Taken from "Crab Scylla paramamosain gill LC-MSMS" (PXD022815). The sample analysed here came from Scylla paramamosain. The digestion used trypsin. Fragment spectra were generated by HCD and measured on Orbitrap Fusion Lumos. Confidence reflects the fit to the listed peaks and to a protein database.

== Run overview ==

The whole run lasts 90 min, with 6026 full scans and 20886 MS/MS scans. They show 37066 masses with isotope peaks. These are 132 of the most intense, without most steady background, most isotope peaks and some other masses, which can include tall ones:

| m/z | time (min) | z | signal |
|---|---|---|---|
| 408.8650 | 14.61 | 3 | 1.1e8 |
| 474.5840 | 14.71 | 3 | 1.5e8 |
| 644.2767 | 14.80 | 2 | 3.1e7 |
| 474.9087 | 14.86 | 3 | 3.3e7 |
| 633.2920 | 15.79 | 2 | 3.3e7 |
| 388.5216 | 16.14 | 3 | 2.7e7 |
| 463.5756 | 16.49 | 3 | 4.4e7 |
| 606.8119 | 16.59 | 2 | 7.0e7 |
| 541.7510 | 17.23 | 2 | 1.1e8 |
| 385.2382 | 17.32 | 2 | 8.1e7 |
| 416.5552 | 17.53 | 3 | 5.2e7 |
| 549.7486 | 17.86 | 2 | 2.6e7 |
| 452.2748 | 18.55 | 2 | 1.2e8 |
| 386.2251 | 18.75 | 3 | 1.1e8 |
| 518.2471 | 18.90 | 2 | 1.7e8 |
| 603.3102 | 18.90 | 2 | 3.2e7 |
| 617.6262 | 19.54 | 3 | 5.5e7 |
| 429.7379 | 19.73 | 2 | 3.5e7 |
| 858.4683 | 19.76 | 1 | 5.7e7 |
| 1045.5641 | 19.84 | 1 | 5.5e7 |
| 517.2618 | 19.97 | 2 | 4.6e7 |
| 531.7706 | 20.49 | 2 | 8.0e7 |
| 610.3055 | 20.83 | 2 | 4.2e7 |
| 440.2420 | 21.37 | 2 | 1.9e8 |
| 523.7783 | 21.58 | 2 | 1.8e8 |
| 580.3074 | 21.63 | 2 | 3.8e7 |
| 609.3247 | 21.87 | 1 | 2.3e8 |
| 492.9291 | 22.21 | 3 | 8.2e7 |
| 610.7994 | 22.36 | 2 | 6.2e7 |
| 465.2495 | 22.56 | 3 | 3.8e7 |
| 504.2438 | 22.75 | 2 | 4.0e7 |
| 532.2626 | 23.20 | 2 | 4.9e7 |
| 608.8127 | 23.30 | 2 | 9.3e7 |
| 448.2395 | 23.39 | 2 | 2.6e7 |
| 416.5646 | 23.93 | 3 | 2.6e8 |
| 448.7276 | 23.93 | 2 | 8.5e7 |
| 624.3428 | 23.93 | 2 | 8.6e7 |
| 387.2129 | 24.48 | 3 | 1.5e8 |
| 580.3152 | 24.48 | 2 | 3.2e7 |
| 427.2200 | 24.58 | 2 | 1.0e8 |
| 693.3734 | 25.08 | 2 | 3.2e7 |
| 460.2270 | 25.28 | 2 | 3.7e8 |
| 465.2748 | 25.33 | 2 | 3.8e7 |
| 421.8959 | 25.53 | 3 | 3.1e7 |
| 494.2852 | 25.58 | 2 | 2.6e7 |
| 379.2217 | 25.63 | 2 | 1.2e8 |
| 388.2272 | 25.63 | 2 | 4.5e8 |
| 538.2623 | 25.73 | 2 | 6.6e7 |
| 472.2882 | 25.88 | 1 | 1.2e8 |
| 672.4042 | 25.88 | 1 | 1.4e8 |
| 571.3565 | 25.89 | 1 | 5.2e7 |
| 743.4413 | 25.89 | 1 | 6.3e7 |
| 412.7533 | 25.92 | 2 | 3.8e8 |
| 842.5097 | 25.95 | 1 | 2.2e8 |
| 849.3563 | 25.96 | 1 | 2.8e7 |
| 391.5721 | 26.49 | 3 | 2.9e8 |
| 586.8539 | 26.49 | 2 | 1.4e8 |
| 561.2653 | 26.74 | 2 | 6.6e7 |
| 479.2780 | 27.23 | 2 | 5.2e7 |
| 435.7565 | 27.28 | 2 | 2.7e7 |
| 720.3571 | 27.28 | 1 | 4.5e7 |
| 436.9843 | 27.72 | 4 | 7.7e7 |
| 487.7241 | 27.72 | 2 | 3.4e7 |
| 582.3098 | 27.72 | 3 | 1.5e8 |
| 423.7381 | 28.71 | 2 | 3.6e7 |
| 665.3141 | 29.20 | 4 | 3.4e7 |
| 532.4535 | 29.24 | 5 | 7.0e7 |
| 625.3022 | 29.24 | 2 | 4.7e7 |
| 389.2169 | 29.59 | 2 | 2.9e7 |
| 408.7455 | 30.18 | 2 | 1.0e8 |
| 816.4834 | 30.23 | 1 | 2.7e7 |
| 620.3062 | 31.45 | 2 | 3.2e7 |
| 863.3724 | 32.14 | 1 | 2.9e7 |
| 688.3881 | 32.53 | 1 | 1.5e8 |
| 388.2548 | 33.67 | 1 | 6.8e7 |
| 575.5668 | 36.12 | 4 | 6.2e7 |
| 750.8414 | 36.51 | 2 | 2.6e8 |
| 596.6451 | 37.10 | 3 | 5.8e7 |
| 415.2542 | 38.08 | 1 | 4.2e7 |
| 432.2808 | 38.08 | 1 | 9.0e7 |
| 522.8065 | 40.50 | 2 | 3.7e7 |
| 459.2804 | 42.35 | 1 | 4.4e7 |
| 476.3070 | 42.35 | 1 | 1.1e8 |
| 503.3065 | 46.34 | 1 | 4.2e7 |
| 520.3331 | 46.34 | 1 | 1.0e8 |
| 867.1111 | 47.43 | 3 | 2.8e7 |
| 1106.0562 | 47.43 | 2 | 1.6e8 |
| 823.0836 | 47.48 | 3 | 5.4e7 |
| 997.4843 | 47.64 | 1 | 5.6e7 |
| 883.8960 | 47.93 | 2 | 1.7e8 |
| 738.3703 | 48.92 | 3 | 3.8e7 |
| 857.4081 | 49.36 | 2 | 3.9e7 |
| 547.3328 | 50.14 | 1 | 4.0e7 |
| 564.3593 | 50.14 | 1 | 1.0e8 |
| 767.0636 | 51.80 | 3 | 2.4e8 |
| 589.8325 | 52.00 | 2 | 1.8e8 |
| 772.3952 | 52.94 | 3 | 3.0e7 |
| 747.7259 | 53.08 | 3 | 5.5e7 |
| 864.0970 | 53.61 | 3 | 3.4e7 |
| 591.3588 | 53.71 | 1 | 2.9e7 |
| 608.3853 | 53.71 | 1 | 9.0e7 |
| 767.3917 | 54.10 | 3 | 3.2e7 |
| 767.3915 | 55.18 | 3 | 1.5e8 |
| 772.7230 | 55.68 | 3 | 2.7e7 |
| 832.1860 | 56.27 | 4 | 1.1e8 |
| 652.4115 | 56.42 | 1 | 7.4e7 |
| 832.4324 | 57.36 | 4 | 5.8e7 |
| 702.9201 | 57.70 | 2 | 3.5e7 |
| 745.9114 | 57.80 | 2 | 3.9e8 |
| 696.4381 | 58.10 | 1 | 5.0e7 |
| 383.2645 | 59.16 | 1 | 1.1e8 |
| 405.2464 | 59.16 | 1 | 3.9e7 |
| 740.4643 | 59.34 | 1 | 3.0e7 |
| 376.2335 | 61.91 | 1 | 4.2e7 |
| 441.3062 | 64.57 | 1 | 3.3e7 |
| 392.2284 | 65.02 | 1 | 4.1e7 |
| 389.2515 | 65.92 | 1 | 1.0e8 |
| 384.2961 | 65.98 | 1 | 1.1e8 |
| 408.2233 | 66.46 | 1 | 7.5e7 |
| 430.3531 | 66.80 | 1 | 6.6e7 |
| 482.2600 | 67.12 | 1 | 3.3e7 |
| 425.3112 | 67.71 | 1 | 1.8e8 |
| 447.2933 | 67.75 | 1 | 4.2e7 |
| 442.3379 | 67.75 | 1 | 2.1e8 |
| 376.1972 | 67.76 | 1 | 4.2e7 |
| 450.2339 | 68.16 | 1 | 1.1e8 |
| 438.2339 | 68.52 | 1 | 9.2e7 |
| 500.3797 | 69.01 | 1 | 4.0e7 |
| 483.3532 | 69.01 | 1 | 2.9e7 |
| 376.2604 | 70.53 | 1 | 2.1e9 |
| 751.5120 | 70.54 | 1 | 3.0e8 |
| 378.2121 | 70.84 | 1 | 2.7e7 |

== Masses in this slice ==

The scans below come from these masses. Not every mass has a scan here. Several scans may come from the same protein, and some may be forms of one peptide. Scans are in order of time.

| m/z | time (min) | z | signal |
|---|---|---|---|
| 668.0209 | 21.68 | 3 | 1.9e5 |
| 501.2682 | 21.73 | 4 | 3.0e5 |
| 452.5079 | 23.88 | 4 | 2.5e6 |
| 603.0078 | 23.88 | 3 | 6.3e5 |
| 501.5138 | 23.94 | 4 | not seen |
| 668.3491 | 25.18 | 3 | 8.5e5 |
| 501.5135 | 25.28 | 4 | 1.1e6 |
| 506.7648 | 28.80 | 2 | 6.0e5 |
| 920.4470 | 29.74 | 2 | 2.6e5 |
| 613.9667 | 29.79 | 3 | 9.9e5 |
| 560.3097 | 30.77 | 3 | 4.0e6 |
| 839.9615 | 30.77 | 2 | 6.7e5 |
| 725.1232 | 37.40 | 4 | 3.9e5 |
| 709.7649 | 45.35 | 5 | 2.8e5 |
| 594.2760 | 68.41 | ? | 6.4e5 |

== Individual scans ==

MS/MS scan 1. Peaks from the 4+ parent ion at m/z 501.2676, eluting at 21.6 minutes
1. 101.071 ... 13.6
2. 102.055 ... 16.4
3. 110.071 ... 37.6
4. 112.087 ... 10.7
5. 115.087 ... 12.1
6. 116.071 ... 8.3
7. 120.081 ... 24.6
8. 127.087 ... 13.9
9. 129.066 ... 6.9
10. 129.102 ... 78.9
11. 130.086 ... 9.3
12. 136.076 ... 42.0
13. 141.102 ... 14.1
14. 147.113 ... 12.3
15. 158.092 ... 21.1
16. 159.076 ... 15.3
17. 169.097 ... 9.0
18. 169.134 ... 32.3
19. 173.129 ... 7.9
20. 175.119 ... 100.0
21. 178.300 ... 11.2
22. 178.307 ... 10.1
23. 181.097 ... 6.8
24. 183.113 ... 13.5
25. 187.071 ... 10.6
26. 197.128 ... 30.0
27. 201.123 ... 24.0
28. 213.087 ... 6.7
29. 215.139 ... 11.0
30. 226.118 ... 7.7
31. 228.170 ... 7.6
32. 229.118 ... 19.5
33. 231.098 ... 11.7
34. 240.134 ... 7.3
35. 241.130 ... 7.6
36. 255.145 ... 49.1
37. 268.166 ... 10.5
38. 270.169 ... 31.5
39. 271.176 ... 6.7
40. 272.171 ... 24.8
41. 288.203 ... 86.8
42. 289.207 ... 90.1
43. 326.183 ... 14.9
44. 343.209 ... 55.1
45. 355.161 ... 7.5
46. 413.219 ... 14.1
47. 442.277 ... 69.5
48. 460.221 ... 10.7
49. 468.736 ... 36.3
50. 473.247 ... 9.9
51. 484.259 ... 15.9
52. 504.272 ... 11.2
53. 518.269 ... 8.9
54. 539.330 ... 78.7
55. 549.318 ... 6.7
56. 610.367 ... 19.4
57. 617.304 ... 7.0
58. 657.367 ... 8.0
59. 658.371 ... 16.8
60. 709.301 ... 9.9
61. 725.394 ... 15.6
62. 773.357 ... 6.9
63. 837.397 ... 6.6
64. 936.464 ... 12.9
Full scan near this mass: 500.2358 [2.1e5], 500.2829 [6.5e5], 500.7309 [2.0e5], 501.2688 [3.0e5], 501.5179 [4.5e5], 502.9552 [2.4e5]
Ions assigned: {"imm Q": 101.071, "imm E": 102.055, "imm H": 110.071, "imm R-NH3": 112.087, "internal-AP-CO": 141.102, "y1-NH3": 158.092, "internal-SA": 159.076, "internal-AP": 169.097, "internal-PV-CO": 169.134, "y1": 175.119, "internal-DA": 187.071, "internal-PV": 197.128, "internal-VE-CO": 201.123, "b2": 228.170, "internal-VE": 229.118, "y2-NH3": 255.145, "internal-APV": 268.166, "y5++": 270.169, "y2": 272.171, "y3-NH3": 326.183, "y3": 343.209, "y4": 442.277, "b9-NH3++": 460.221, "b9++": 468.736, "b10++": 518.269, "y5": 539.330, "y6": 610.367, "y7": 725.394, "b9": 936.464}
Ranked matches:
  VKNNGHSAQVEIDAPVAPR, firm

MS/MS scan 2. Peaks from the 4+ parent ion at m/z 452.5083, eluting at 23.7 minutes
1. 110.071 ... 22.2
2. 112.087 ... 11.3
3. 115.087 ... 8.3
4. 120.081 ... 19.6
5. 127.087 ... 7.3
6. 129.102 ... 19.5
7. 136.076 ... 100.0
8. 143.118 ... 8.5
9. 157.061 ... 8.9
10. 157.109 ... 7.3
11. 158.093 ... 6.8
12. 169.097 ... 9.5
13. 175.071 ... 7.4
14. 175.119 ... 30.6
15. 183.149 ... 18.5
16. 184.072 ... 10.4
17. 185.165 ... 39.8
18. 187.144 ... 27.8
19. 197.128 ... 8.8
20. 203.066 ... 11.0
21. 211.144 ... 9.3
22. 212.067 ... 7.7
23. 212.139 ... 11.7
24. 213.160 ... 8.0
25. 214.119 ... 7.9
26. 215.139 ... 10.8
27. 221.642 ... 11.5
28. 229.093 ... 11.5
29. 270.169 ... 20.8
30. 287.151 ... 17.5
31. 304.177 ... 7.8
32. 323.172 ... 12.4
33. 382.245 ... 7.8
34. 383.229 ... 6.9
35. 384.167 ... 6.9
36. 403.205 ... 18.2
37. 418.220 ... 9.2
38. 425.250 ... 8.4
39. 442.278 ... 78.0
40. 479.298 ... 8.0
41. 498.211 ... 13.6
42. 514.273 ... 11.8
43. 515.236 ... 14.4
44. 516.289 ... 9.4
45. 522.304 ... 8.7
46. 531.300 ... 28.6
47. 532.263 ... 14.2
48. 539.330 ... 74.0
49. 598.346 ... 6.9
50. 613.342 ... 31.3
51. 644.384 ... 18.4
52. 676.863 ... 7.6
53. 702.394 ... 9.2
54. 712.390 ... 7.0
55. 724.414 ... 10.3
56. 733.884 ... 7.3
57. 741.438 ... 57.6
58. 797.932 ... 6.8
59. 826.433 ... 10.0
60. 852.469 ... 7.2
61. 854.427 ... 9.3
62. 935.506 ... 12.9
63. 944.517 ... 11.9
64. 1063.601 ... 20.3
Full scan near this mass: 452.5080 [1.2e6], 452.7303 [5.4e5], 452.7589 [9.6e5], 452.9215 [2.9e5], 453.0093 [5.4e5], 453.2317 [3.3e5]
Ions assigned: {"imm R-NH3": 112.087, "imm F": 120.081, "y1-H2O": 129.102, "a2": 185.165, "b2": 213.160, "internal-PPQ": 323.172, "internal-NFR": 418.220, "y4-NH3": 514.273, "y4": 531.300, "internal-NNFR": 532.263, "y5": 644.384, "y6-NH3": 724.414, "y6": 741.438, "y13++": 797.932, "y7-NH3": 852.469, "y9": 1063.601}
Ranked matches:
  IVNNFRPPQPLNNRK, good

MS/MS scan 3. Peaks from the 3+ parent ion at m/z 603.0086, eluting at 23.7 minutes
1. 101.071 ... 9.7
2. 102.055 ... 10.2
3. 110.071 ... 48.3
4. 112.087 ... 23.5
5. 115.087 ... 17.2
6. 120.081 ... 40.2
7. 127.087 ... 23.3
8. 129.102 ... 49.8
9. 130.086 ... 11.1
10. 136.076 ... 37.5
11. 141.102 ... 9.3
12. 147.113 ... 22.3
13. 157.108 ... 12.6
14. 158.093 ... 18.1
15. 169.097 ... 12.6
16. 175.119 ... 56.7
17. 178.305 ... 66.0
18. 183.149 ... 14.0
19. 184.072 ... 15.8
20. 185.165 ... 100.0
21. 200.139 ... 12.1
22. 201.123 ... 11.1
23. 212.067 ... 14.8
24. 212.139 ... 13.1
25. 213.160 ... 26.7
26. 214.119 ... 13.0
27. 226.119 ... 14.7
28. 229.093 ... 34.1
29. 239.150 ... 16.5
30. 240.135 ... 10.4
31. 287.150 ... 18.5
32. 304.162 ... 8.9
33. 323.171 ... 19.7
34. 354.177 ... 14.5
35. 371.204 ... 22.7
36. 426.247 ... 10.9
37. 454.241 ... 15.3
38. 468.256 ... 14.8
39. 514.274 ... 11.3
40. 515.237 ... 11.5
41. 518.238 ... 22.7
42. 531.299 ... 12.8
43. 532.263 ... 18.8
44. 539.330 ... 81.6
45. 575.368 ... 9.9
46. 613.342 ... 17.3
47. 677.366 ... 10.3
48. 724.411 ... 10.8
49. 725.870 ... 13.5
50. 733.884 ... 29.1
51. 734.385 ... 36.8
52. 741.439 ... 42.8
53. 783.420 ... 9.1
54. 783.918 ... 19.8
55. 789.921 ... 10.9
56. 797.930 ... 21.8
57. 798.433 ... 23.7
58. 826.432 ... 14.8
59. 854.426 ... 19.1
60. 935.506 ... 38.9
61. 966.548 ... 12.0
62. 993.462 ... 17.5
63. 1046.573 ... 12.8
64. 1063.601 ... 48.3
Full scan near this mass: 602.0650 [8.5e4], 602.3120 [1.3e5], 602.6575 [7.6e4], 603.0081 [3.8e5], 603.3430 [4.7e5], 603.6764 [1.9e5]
The same neutral mass as scan 2, in a different charge state and at about the same time. Recurring here: scan 2's b2, y4, y6, y9 and y13++.
Ions assigned: {"imm Q": 101.071, "imm R-NH3": 112.087, "imm F": 120.081, "y1-H2O": 129.102, "y1-NH3": 130.086, "y1": 147.113, "a2": 185.165, "b2": 213.160, "internal-PPQ": 323.171, "y4-NH3": 514.274, "y4": 531.299, "internal-NNFR": 532.263, "y6-NH3": 724.411, "y6": 741.439, "y13++": 797.930, "y13++ isotope": 798.433, "y8": 966.548, "y9-NH3": 1046.573, "y9": 1063.601}
Ranked matches:
  IVNNFRPPQPLNNRK, good

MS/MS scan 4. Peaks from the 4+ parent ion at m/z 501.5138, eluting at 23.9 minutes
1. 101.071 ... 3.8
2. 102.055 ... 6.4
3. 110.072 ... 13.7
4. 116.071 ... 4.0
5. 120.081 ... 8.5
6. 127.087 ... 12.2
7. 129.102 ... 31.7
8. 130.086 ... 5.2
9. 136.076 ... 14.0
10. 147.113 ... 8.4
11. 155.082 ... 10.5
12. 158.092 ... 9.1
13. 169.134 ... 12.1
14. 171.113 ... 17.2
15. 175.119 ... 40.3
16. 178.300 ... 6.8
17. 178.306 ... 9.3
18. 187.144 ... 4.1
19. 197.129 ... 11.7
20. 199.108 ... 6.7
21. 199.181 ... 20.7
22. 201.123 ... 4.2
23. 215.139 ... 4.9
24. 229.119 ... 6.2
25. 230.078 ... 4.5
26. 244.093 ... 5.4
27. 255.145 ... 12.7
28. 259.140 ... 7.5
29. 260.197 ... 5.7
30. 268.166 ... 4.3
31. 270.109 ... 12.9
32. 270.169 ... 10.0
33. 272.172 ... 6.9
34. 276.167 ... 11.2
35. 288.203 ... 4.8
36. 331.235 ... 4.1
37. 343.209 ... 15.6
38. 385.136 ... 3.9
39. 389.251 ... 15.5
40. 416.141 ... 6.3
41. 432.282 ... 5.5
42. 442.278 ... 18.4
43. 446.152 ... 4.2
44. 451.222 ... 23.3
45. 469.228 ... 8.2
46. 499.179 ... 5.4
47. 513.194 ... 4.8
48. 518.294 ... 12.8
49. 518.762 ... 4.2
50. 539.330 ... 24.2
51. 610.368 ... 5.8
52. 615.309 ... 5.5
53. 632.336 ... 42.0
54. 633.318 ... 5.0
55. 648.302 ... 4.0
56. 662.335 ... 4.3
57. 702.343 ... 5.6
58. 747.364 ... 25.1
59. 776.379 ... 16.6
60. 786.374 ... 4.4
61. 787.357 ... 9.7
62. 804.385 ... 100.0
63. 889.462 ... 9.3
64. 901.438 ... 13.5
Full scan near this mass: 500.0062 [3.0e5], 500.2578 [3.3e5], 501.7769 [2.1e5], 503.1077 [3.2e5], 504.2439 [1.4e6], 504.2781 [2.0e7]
Against scan 1, the neutral mass is about 0.98 Da heavier. Shared peaks include that scan's y1, y2, y3, y4, y5, y5++ and y6. Moved by the same mass, divided by the ion's charge: scan 1's b9++ to 469.228, b10++ to 518.762.
Ions assigned: {"imm Q": 101.071, "imm E": 102.055, "imm H": 110.072, "y1-NH3": 158.092, "y1": 175.119, "y2-NH3": 255.145, "internal-APV": 268.166, "y5++": 270.169, "y2": 272.172, "y3": 343.209, "y4": 442.278, "b9++": 469.228, "b10++": 518.762, "y5": 539.330, "y6": 610.368}
Ranked matches:
  VKNN[Deamidated]GHSAQVEIDAPVAPR, fair
  VKN[Deamidated]NGHSAQVEIDAPVAPR, speculative
Localization is not certain.

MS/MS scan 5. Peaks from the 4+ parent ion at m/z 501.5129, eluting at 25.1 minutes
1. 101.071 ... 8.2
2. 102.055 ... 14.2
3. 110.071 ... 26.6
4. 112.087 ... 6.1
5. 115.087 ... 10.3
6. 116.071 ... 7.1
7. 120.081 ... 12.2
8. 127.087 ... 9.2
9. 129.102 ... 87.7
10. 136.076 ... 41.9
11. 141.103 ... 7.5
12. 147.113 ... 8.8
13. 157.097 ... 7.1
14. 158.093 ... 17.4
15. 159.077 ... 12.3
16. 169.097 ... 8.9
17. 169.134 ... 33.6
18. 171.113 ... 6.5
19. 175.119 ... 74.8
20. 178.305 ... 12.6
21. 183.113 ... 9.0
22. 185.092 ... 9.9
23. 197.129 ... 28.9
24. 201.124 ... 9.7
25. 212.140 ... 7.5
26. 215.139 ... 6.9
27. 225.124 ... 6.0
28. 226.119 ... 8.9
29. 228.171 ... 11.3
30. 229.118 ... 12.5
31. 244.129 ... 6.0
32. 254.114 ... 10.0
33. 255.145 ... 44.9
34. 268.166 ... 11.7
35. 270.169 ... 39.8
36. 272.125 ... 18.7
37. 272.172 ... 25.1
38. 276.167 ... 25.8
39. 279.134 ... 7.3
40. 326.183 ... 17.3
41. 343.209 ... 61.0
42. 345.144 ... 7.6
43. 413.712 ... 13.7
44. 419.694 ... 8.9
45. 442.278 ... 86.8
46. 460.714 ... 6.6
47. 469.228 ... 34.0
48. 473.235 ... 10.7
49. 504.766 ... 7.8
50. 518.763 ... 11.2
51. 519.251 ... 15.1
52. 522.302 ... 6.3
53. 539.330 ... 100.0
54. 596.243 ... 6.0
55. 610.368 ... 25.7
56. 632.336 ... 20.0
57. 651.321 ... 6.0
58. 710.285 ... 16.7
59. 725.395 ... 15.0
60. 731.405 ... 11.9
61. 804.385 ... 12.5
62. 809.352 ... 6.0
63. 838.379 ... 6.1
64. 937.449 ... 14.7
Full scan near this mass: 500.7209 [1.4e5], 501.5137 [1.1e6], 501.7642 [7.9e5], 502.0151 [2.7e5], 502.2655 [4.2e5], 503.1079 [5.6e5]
Against scan 1, this peptide measures about 0.98 Da heavier. The peaks in common include scan 1's y1, y2, y3, y4, y5, y5++, y6 and y7. Shifted by that mass, divided by the ion's charge: scan 1's b9 to 937.449, b9++ to 469.228, b10++ to 518.763.
Ions assigned: {"imm Q": 101.071, "imm E": 102.055, "imm H": 110.071, "imm R-NH3": 112.087, "internal-AP-CO": 141.103, "y1-NH3": 158.093, "internal-SA": 159.077, "internal-AP": 169.097, "internal-PV-CO": 169.134, "internal-VA": 171.113, "y1": 175.119, "internal-PV": 197.129, "internal-VE-CO": 201.124, "b2": 228.171, "internal-VE": 229.118, "y2-NH3": 255.145, "internal-APV": 268.166, "y5++": 270.169, "y2": 272.172, "y3-NH3": 326.183, "y3": 343.209, "y4": 442.278, "b9-NH3++": 460.714, "b9++": 469.228, "b10++": 518.763, "y5-NH3": 522.302, "y5": 539.330, "y6": 610.368, "b6": 651.321, "y7": 725.395, "b9": 937.449}
Ranked matches:
  VKNN[Deamidated]GHSAQVEIDAPVAPR, fair
  VKN[Deamidated]NGHSAQVEIDAPVAPR, speculative
Localization is not certain.

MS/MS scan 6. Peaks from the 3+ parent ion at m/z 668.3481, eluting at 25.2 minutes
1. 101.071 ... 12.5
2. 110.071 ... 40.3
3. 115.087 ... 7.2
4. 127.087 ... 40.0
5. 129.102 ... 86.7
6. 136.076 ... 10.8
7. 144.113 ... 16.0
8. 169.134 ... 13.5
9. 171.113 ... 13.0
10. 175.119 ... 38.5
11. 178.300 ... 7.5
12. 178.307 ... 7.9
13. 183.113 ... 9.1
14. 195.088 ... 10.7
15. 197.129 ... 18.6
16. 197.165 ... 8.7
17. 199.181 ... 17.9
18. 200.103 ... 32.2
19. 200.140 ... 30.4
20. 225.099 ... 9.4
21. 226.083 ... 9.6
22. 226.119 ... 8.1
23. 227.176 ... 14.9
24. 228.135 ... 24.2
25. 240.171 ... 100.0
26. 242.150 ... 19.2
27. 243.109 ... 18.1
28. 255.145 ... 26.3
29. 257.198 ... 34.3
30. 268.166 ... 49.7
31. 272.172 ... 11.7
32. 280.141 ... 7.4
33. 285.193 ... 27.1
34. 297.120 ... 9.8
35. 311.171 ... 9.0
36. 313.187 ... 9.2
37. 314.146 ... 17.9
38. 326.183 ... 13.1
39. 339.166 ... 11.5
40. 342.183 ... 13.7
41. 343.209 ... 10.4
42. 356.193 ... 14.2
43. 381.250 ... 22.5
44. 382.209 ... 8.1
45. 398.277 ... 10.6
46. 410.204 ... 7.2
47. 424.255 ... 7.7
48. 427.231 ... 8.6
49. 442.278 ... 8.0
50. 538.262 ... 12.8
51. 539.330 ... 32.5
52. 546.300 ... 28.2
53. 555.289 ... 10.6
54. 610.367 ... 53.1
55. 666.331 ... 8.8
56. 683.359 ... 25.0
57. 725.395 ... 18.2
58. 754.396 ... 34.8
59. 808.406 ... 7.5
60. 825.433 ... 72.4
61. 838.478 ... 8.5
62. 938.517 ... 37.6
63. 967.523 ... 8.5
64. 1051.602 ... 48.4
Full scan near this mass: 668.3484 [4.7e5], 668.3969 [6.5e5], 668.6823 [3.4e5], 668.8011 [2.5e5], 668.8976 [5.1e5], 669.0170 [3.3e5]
Ions assigned: {"imm Q": 101.071, "imm H": 110.071, "y1": 175.119, "y2-NH3": 255.145, "y2": 272.172, "y3-NH3": 326.183, "y3": 343.209, "y4": 442.278, "y5": 539.330, "y6": 610.367, "y7": 725.395, "y8": 838.478, "y9": 967.523}
Ranked matches:
  VKNN[Deamidated]GHSAQVEIDAPVAPR, tentative
  VKNNGHSAQ[Deamidated]VEIDAPVAPR, speculative
  VKN[Deamidated]NGHSAQVEIDAPVAPR, speculative

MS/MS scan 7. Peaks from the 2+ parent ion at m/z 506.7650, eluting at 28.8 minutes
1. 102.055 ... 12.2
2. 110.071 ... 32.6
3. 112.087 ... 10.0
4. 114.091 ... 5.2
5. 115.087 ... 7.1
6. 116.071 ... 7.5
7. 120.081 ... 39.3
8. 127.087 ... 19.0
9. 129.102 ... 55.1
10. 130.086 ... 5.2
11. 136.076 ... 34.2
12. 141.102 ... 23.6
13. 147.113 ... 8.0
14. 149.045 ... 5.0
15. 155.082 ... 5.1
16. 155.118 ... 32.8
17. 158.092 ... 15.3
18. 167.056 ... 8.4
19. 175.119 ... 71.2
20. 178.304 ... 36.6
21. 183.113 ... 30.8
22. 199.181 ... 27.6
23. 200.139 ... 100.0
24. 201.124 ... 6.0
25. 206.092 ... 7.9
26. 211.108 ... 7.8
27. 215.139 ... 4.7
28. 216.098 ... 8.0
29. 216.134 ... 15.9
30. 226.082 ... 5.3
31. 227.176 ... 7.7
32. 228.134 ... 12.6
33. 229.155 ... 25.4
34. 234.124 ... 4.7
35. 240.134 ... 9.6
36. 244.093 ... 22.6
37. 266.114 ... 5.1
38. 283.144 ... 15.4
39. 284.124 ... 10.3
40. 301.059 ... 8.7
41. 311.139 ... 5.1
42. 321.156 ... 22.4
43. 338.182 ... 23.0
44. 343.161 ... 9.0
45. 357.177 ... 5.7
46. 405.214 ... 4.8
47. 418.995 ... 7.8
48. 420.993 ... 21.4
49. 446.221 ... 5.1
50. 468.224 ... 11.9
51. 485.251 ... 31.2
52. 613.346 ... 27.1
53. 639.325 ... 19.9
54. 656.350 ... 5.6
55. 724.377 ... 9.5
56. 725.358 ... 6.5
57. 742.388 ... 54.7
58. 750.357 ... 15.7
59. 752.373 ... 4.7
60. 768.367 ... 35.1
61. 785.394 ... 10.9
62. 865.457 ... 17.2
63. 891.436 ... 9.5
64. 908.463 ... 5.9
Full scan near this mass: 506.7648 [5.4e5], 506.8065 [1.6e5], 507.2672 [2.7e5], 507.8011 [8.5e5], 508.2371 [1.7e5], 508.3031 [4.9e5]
Ions assigned: {"imm E": 102.055, "imm R-NH3": 112.087, "imm F": 120.081, "imm Y": 136.076, "y1-NH3": 158.092, "y1": 175.119, "a2": 200.139, "b2-NH3": 211.108, "b2": 228.134, "y2-NH3": 321.156, "y2": 338.182, "b3": 357.177, "y3-NH3": 468.224, "y3": 485.251, "y4-NH3": 639.325, "y4": 656.350, "y5-NH3": 768.367, "y5": 785.394}
Ranked matches:
  NIEK[Carbamyl]FYR, fair
  [Carbamyl]-NIEKFYR, speculative
Localization is not certain.

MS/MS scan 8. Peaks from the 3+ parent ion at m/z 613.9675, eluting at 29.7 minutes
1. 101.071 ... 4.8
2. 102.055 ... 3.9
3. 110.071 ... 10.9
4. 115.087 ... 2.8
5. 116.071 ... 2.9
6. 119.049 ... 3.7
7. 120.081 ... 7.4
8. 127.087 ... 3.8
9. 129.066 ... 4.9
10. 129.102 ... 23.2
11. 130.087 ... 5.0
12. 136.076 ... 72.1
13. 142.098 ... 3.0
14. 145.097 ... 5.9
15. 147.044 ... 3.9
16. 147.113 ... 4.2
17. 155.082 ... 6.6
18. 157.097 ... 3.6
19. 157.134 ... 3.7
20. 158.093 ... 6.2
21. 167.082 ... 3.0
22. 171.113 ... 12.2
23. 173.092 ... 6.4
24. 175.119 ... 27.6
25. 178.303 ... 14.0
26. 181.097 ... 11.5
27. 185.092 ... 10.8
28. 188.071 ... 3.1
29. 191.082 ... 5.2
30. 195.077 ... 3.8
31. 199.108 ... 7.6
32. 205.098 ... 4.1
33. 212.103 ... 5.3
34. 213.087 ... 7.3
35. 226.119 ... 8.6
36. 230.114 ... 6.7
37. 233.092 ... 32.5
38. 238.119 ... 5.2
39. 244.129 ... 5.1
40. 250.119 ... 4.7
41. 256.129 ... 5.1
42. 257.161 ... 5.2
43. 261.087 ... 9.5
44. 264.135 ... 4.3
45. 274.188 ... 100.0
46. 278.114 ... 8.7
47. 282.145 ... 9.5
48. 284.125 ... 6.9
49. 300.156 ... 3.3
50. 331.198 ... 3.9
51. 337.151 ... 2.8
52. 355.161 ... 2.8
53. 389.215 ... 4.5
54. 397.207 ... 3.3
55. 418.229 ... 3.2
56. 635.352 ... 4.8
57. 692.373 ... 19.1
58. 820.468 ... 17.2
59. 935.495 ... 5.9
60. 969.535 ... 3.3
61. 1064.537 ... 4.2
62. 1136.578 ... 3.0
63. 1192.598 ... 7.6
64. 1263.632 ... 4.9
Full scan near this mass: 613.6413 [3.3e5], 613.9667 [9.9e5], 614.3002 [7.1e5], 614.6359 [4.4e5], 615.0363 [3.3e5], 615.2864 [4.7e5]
Ions assigned: {"internal-AG-CO": 101.071, "imm E": 102.055, "imm F": 120.081, "internal-AG": 129.066, "imm Y": 136.076, "internal-TA-CO": 145.097, "internal-TA-H2O": 155.082, "y1-NH3": 158.093, "internal-PT-CO": 171.113, "internal-TA": 173.092, "y1": 175.119, "internal-PT-H2O": 181.097, "internal-PT": 199.108, "internal-GF": 205.098, "internal-NP": 212.103, "internal-TAG": 230.114, "internal-DK": 244.129, "a2": 250.119, "y2-NH3": 257.161, "b2-NH3": 261.087, "y2": 274.188, "b2": 278.114, "internal-PTT-H2O": 282.145, "internal-PTT": 300.156, "y3": 389.215, "y5": 635.352, "y6": 692.373, "y7": 820.468, "y8": 935.495, "y9": 1064.537, "y11": 1192.598, "y12": 1263.632}
Ranked matches:
  YNPTTAGAEDKGFVDVR, firm

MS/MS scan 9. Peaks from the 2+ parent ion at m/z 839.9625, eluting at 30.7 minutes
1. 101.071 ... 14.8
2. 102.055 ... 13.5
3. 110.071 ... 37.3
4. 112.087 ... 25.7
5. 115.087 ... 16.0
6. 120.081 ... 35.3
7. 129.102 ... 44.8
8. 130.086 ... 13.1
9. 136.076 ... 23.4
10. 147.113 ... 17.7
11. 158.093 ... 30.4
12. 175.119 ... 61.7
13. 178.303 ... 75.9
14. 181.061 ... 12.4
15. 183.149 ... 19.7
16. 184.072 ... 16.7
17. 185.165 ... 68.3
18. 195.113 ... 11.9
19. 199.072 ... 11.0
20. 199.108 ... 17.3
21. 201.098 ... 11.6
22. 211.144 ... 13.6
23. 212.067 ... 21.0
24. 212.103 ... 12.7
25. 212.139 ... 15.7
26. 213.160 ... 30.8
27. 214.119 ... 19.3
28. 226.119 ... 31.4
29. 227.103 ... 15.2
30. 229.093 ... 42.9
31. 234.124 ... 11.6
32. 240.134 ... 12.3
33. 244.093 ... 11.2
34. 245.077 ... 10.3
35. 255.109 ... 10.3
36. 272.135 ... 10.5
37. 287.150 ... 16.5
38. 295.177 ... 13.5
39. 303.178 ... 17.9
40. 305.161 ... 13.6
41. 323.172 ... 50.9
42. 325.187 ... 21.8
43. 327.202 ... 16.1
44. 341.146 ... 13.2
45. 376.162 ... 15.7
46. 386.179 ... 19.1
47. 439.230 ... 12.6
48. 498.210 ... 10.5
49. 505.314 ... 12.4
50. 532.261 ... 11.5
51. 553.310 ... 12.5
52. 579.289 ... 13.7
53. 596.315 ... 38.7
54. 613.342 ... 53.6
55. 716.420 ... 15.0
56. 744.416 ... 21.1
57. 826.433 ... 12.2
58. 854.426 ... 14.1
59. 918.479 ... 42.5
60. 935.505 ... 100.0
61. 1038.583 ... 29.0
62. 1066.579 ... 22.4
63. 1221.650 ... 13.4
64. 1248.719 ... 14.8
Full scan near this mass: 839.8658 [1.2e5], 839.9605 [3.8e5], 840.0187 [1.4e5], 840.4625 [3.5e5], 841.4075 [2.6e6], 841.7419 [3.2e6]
Compared with scan 3, the neutral mass is about 128.09 Da lighter. The peaks in common include scan 3's b2. Moved by the same mass: that scan's y6 to 613.342 (y5 here), y9 to 935.505 (y8 here).
Ions assigned: {"imm Q": 101.071, "imm R-NH3": 112.087, "imm F": 120.081, "y1-NH3": 158.093, "y1": 175.119, "a2": 185.165, "b2": 213.160, "y2-NH3": 272.135, "internal-PPQ": 323.172, "internal-PLN": 325.187, "b3": 327.202, "internal-NNF": 376.162, "y3-NH3": 386.179, "internal-PLNN": 439.230, "internal-NNFR": 532.261, "y5-NH3": 596.315, "y5": 613.342, "a6": 716.420, "b6": 744.416, "y8-NH3": 918.479, "y8": 935.505, "a9": 1038.583, "b9": 1066.579, "y10-NH3": 1221.650}
Ranked matches:
  IVNNFRPPQPLNNR, good

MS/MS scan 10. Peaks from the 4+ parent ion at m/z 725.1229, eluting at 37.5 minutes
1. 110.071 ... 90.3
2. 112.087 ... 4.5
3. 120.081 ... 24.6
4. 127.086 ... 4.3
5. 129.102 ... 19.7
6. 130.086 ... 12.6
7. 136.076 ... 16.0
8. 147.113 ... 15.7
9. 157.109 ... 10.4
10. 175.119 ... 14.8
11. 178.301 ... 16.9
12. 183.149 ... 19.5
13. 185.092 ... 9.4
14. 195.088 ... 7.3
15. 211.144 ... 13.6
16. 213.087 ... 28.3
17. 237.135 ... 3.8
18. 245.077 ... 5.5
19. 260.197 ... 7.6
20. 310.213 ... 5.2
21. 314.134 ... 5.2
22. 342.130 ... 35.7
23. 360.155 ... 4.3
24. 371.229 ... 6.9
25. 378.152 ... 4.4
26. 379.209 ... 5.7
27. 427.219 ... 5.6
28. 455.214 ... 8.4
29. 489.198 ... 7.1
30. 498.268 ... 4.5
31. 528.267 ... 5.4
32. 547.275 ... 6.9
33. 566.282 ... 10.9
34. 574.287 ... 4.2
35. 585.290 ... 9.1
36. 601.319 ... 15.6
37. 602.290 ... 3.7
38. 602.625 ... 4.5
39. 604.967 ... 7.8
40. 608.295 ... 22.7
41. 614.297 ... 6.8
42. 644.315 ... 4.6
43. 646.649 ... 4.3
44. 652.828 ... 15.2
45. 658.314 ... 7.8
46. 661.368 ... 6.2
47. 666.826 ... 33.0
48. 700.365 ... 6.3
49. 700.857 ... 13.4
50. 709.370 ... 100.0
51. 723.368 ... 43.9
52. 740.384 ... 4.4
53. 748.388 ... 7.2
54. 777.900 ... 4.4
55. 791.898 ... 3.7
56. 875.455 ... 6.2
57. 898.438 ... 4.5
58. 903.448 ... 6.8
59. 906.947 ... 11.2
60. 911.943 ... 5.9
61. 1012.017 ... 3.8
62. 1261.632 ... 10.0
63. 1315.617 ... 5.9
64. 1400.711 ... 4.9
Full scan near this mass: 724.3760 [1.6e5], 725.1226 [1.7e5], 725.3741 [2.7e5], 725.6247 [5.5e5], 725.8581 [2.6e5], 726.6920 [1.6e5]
Ions assigned: {"imm H": 110.071, "imm R-NH3": 112.087, "imm F": 120.081, "y1-H2O": 129.102, "y1-NH3": 130.086, "imm Y": 136.076, "y1": 147.113, "internal-PI-CO": 183.149, "internal-PS": 185.092, "internal-HG": 195.088, "internal-PI": 211.144, "internal-PD": 213.087, "b2-NH3": 237.135, "internal-DE": 245.077, "y2": 260.197, "internal-PIV": 310.213, "internal-PDE": 342.130, "internal-FPD": 360.155, "y3-H2O": 371.229, "b6++": 379.209, "internal-PDEI": 455.214, "internal-FPDE": 489.198, "b15+++": 528.267, "b16+++": 547.275, "b17+++": 566.282, "b18+++": 585.290, "b19+++": 614.297, "b20+++": 646.649, "b13-NH3++": 658.314, "b13++": 666.826, "b14++": 723.368, "b6-NH3": 740.384, "y6": 748.388, "b15++": 791.898, "b7-NH3": 903.448, "b19-H2O++": 911.943, "b13-NH3": 1315.617}
Ranked matches:
  RPYPSRYPGSGGGIHGGGSPIVFPDEIK, good

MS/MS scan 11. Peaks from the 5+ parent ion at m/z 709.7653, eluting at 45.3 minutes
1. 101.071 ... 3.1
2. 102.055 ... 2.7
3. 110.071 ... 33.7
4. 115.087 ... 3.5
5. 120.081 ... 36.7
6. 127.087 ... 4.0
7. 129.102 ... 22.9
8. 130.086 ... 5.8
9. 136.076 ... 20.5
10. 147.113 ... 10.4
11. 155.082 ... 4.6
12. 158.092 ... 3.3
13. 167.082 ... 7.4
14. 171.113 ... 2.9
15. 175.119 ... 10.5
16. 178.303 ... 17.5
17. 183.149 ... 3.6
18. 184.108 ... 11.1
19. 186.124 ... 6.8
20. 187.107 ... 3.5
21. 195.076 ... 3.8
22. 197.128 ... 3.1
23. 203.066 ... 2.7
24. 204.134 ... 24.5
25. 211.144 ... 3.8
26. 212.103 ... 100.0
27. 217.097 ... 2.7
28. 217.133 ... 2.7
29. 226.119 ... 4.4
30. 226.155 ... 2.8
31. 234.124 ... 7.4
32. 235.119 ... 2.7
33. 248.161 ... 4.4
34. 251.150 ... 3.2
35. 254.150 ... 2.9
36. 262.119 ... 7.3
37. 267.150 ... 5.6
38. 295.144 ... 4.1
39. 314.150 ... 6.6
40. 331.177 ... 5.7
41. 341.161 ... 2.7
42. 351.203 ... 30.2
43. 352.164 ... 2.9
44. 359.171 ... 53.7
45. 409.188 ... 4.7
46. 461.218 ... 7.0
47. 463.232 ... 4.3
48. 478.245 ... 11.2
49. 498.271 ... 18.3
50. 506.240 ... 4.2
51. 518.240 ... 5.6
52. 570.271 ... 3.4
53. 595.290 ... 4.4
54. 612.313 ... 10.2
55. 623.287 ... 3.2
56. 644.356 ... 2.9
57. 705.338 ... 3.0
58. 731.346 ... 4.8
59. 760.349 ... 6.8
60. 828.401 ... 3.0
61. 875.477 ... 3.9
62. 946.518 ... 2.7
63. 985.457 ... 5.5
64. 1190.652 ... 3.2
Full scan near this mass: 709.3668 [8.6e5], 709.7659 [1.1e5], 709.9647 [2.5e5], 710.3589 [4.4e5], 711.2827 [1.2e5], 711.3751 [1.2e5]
Ions assigned: {"imm Q": 101.071, "imm E": 102.055, "imm H": 110.071, "imm F": 120.081, "y1-H2O": 129.102, "y1-NH3": 130.086, "y1": 147.113, "y2": 248.161, "b13++": 570.271, "b8": 623.287, "y13++": 644.356, "b17++": 705.338, "b9": 760.349, "b11": 985.457, "y12": 1190.652}
Ranked matches:
  GSGGGGHIHPQPGVGGGVVGGGSFFPPPVGHGGEPLVTK selected as M+1, tentative

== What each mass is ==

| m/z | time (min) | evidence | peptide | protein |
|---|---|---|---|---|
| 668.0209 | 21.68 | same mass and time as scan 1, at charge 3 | VKNNGHSAQVEIDAPVAPR | Carbonic anhydrase (A0AAW0TB33) |
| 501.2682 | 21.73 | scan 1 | VKNNGHSAQVEIDAPVAPR | Carbonic anhydrase (A0AAW0TB33) |
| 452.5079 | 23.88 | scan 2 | IVNNFRPPQPLNNRK | Carbonic anhydrase (A0AAW0TB33) |
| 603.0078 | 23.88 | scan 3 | IVNNFRPPQPLNNRK | Carbonic anhydrase (A0AAW0TB33) |
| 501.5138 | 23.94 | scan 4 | VKNN[Deamidated]GHSAQVEIDAPVAPR (site uncertain) | Carbonic anhydrase (A0AAW0TB33) |
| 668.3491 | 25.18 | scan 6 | VKNN[Deamidated]GHSAQVEIDAPVAPR (uncertain) | Carbonic anhydrase (A0AAW0TB33) |
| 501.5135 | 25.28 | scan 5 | VKNN[Deamidated]GHSAQVEIDAPVAPR (site uncertain) | Carbonic anhydrase (A0AAW0TB33) |
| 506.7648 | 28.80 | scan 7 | NIEK[Carbamyl]FYR (site uncertain) | Carbonic anhydrase (A0AAW0TB33) |
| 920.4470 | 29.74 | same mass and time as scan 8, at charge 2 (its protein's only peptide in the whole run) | YNPTTAGAEDKGFVDVR | Cathepsin L (A0AAW0V7J4) (rests on one peptide) |
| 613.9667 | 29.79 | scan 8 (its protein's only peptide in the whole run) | YNPTTAGAEDKGFVDVR | Cathepsin L (A0AAW0V7J4) (rests on one peptide) |
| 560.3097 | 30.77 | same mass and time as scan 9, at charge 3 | IVNNFRPPQPLNNR | Carbonic anhydrase (A0AAW0TB33) |
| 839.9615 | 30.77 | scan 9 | IVNNFRPPQPLNNR | Carbonic anhydrase (A0AAW0TB33) |
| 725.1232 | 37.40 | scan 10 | RPYPSRYPGSGGGIHGGGSPIVFPDEIK | C-type lectin domain-containing protein (A0AAW0TXA8) |
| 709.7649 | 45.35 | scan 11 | GSGGGGHIHPQPGVGGGVVGGGSFFPPPVGHGGEPLVTK selected as M+1 (uncertain) | C-type lectin domain-containing protein (A0AAW0TXA8), if the peptide is right |
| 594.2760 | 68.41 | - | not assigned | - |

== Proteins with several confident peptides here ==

- Scans 1, 2, 3, 4, 5, 6, 7 and 9: 4 peptides of Carbonic anhydrase (O3P69_014274, A0AAW0TB33). These scans cover residues 81-99, 210-216 and 260-274 of its 308 residues.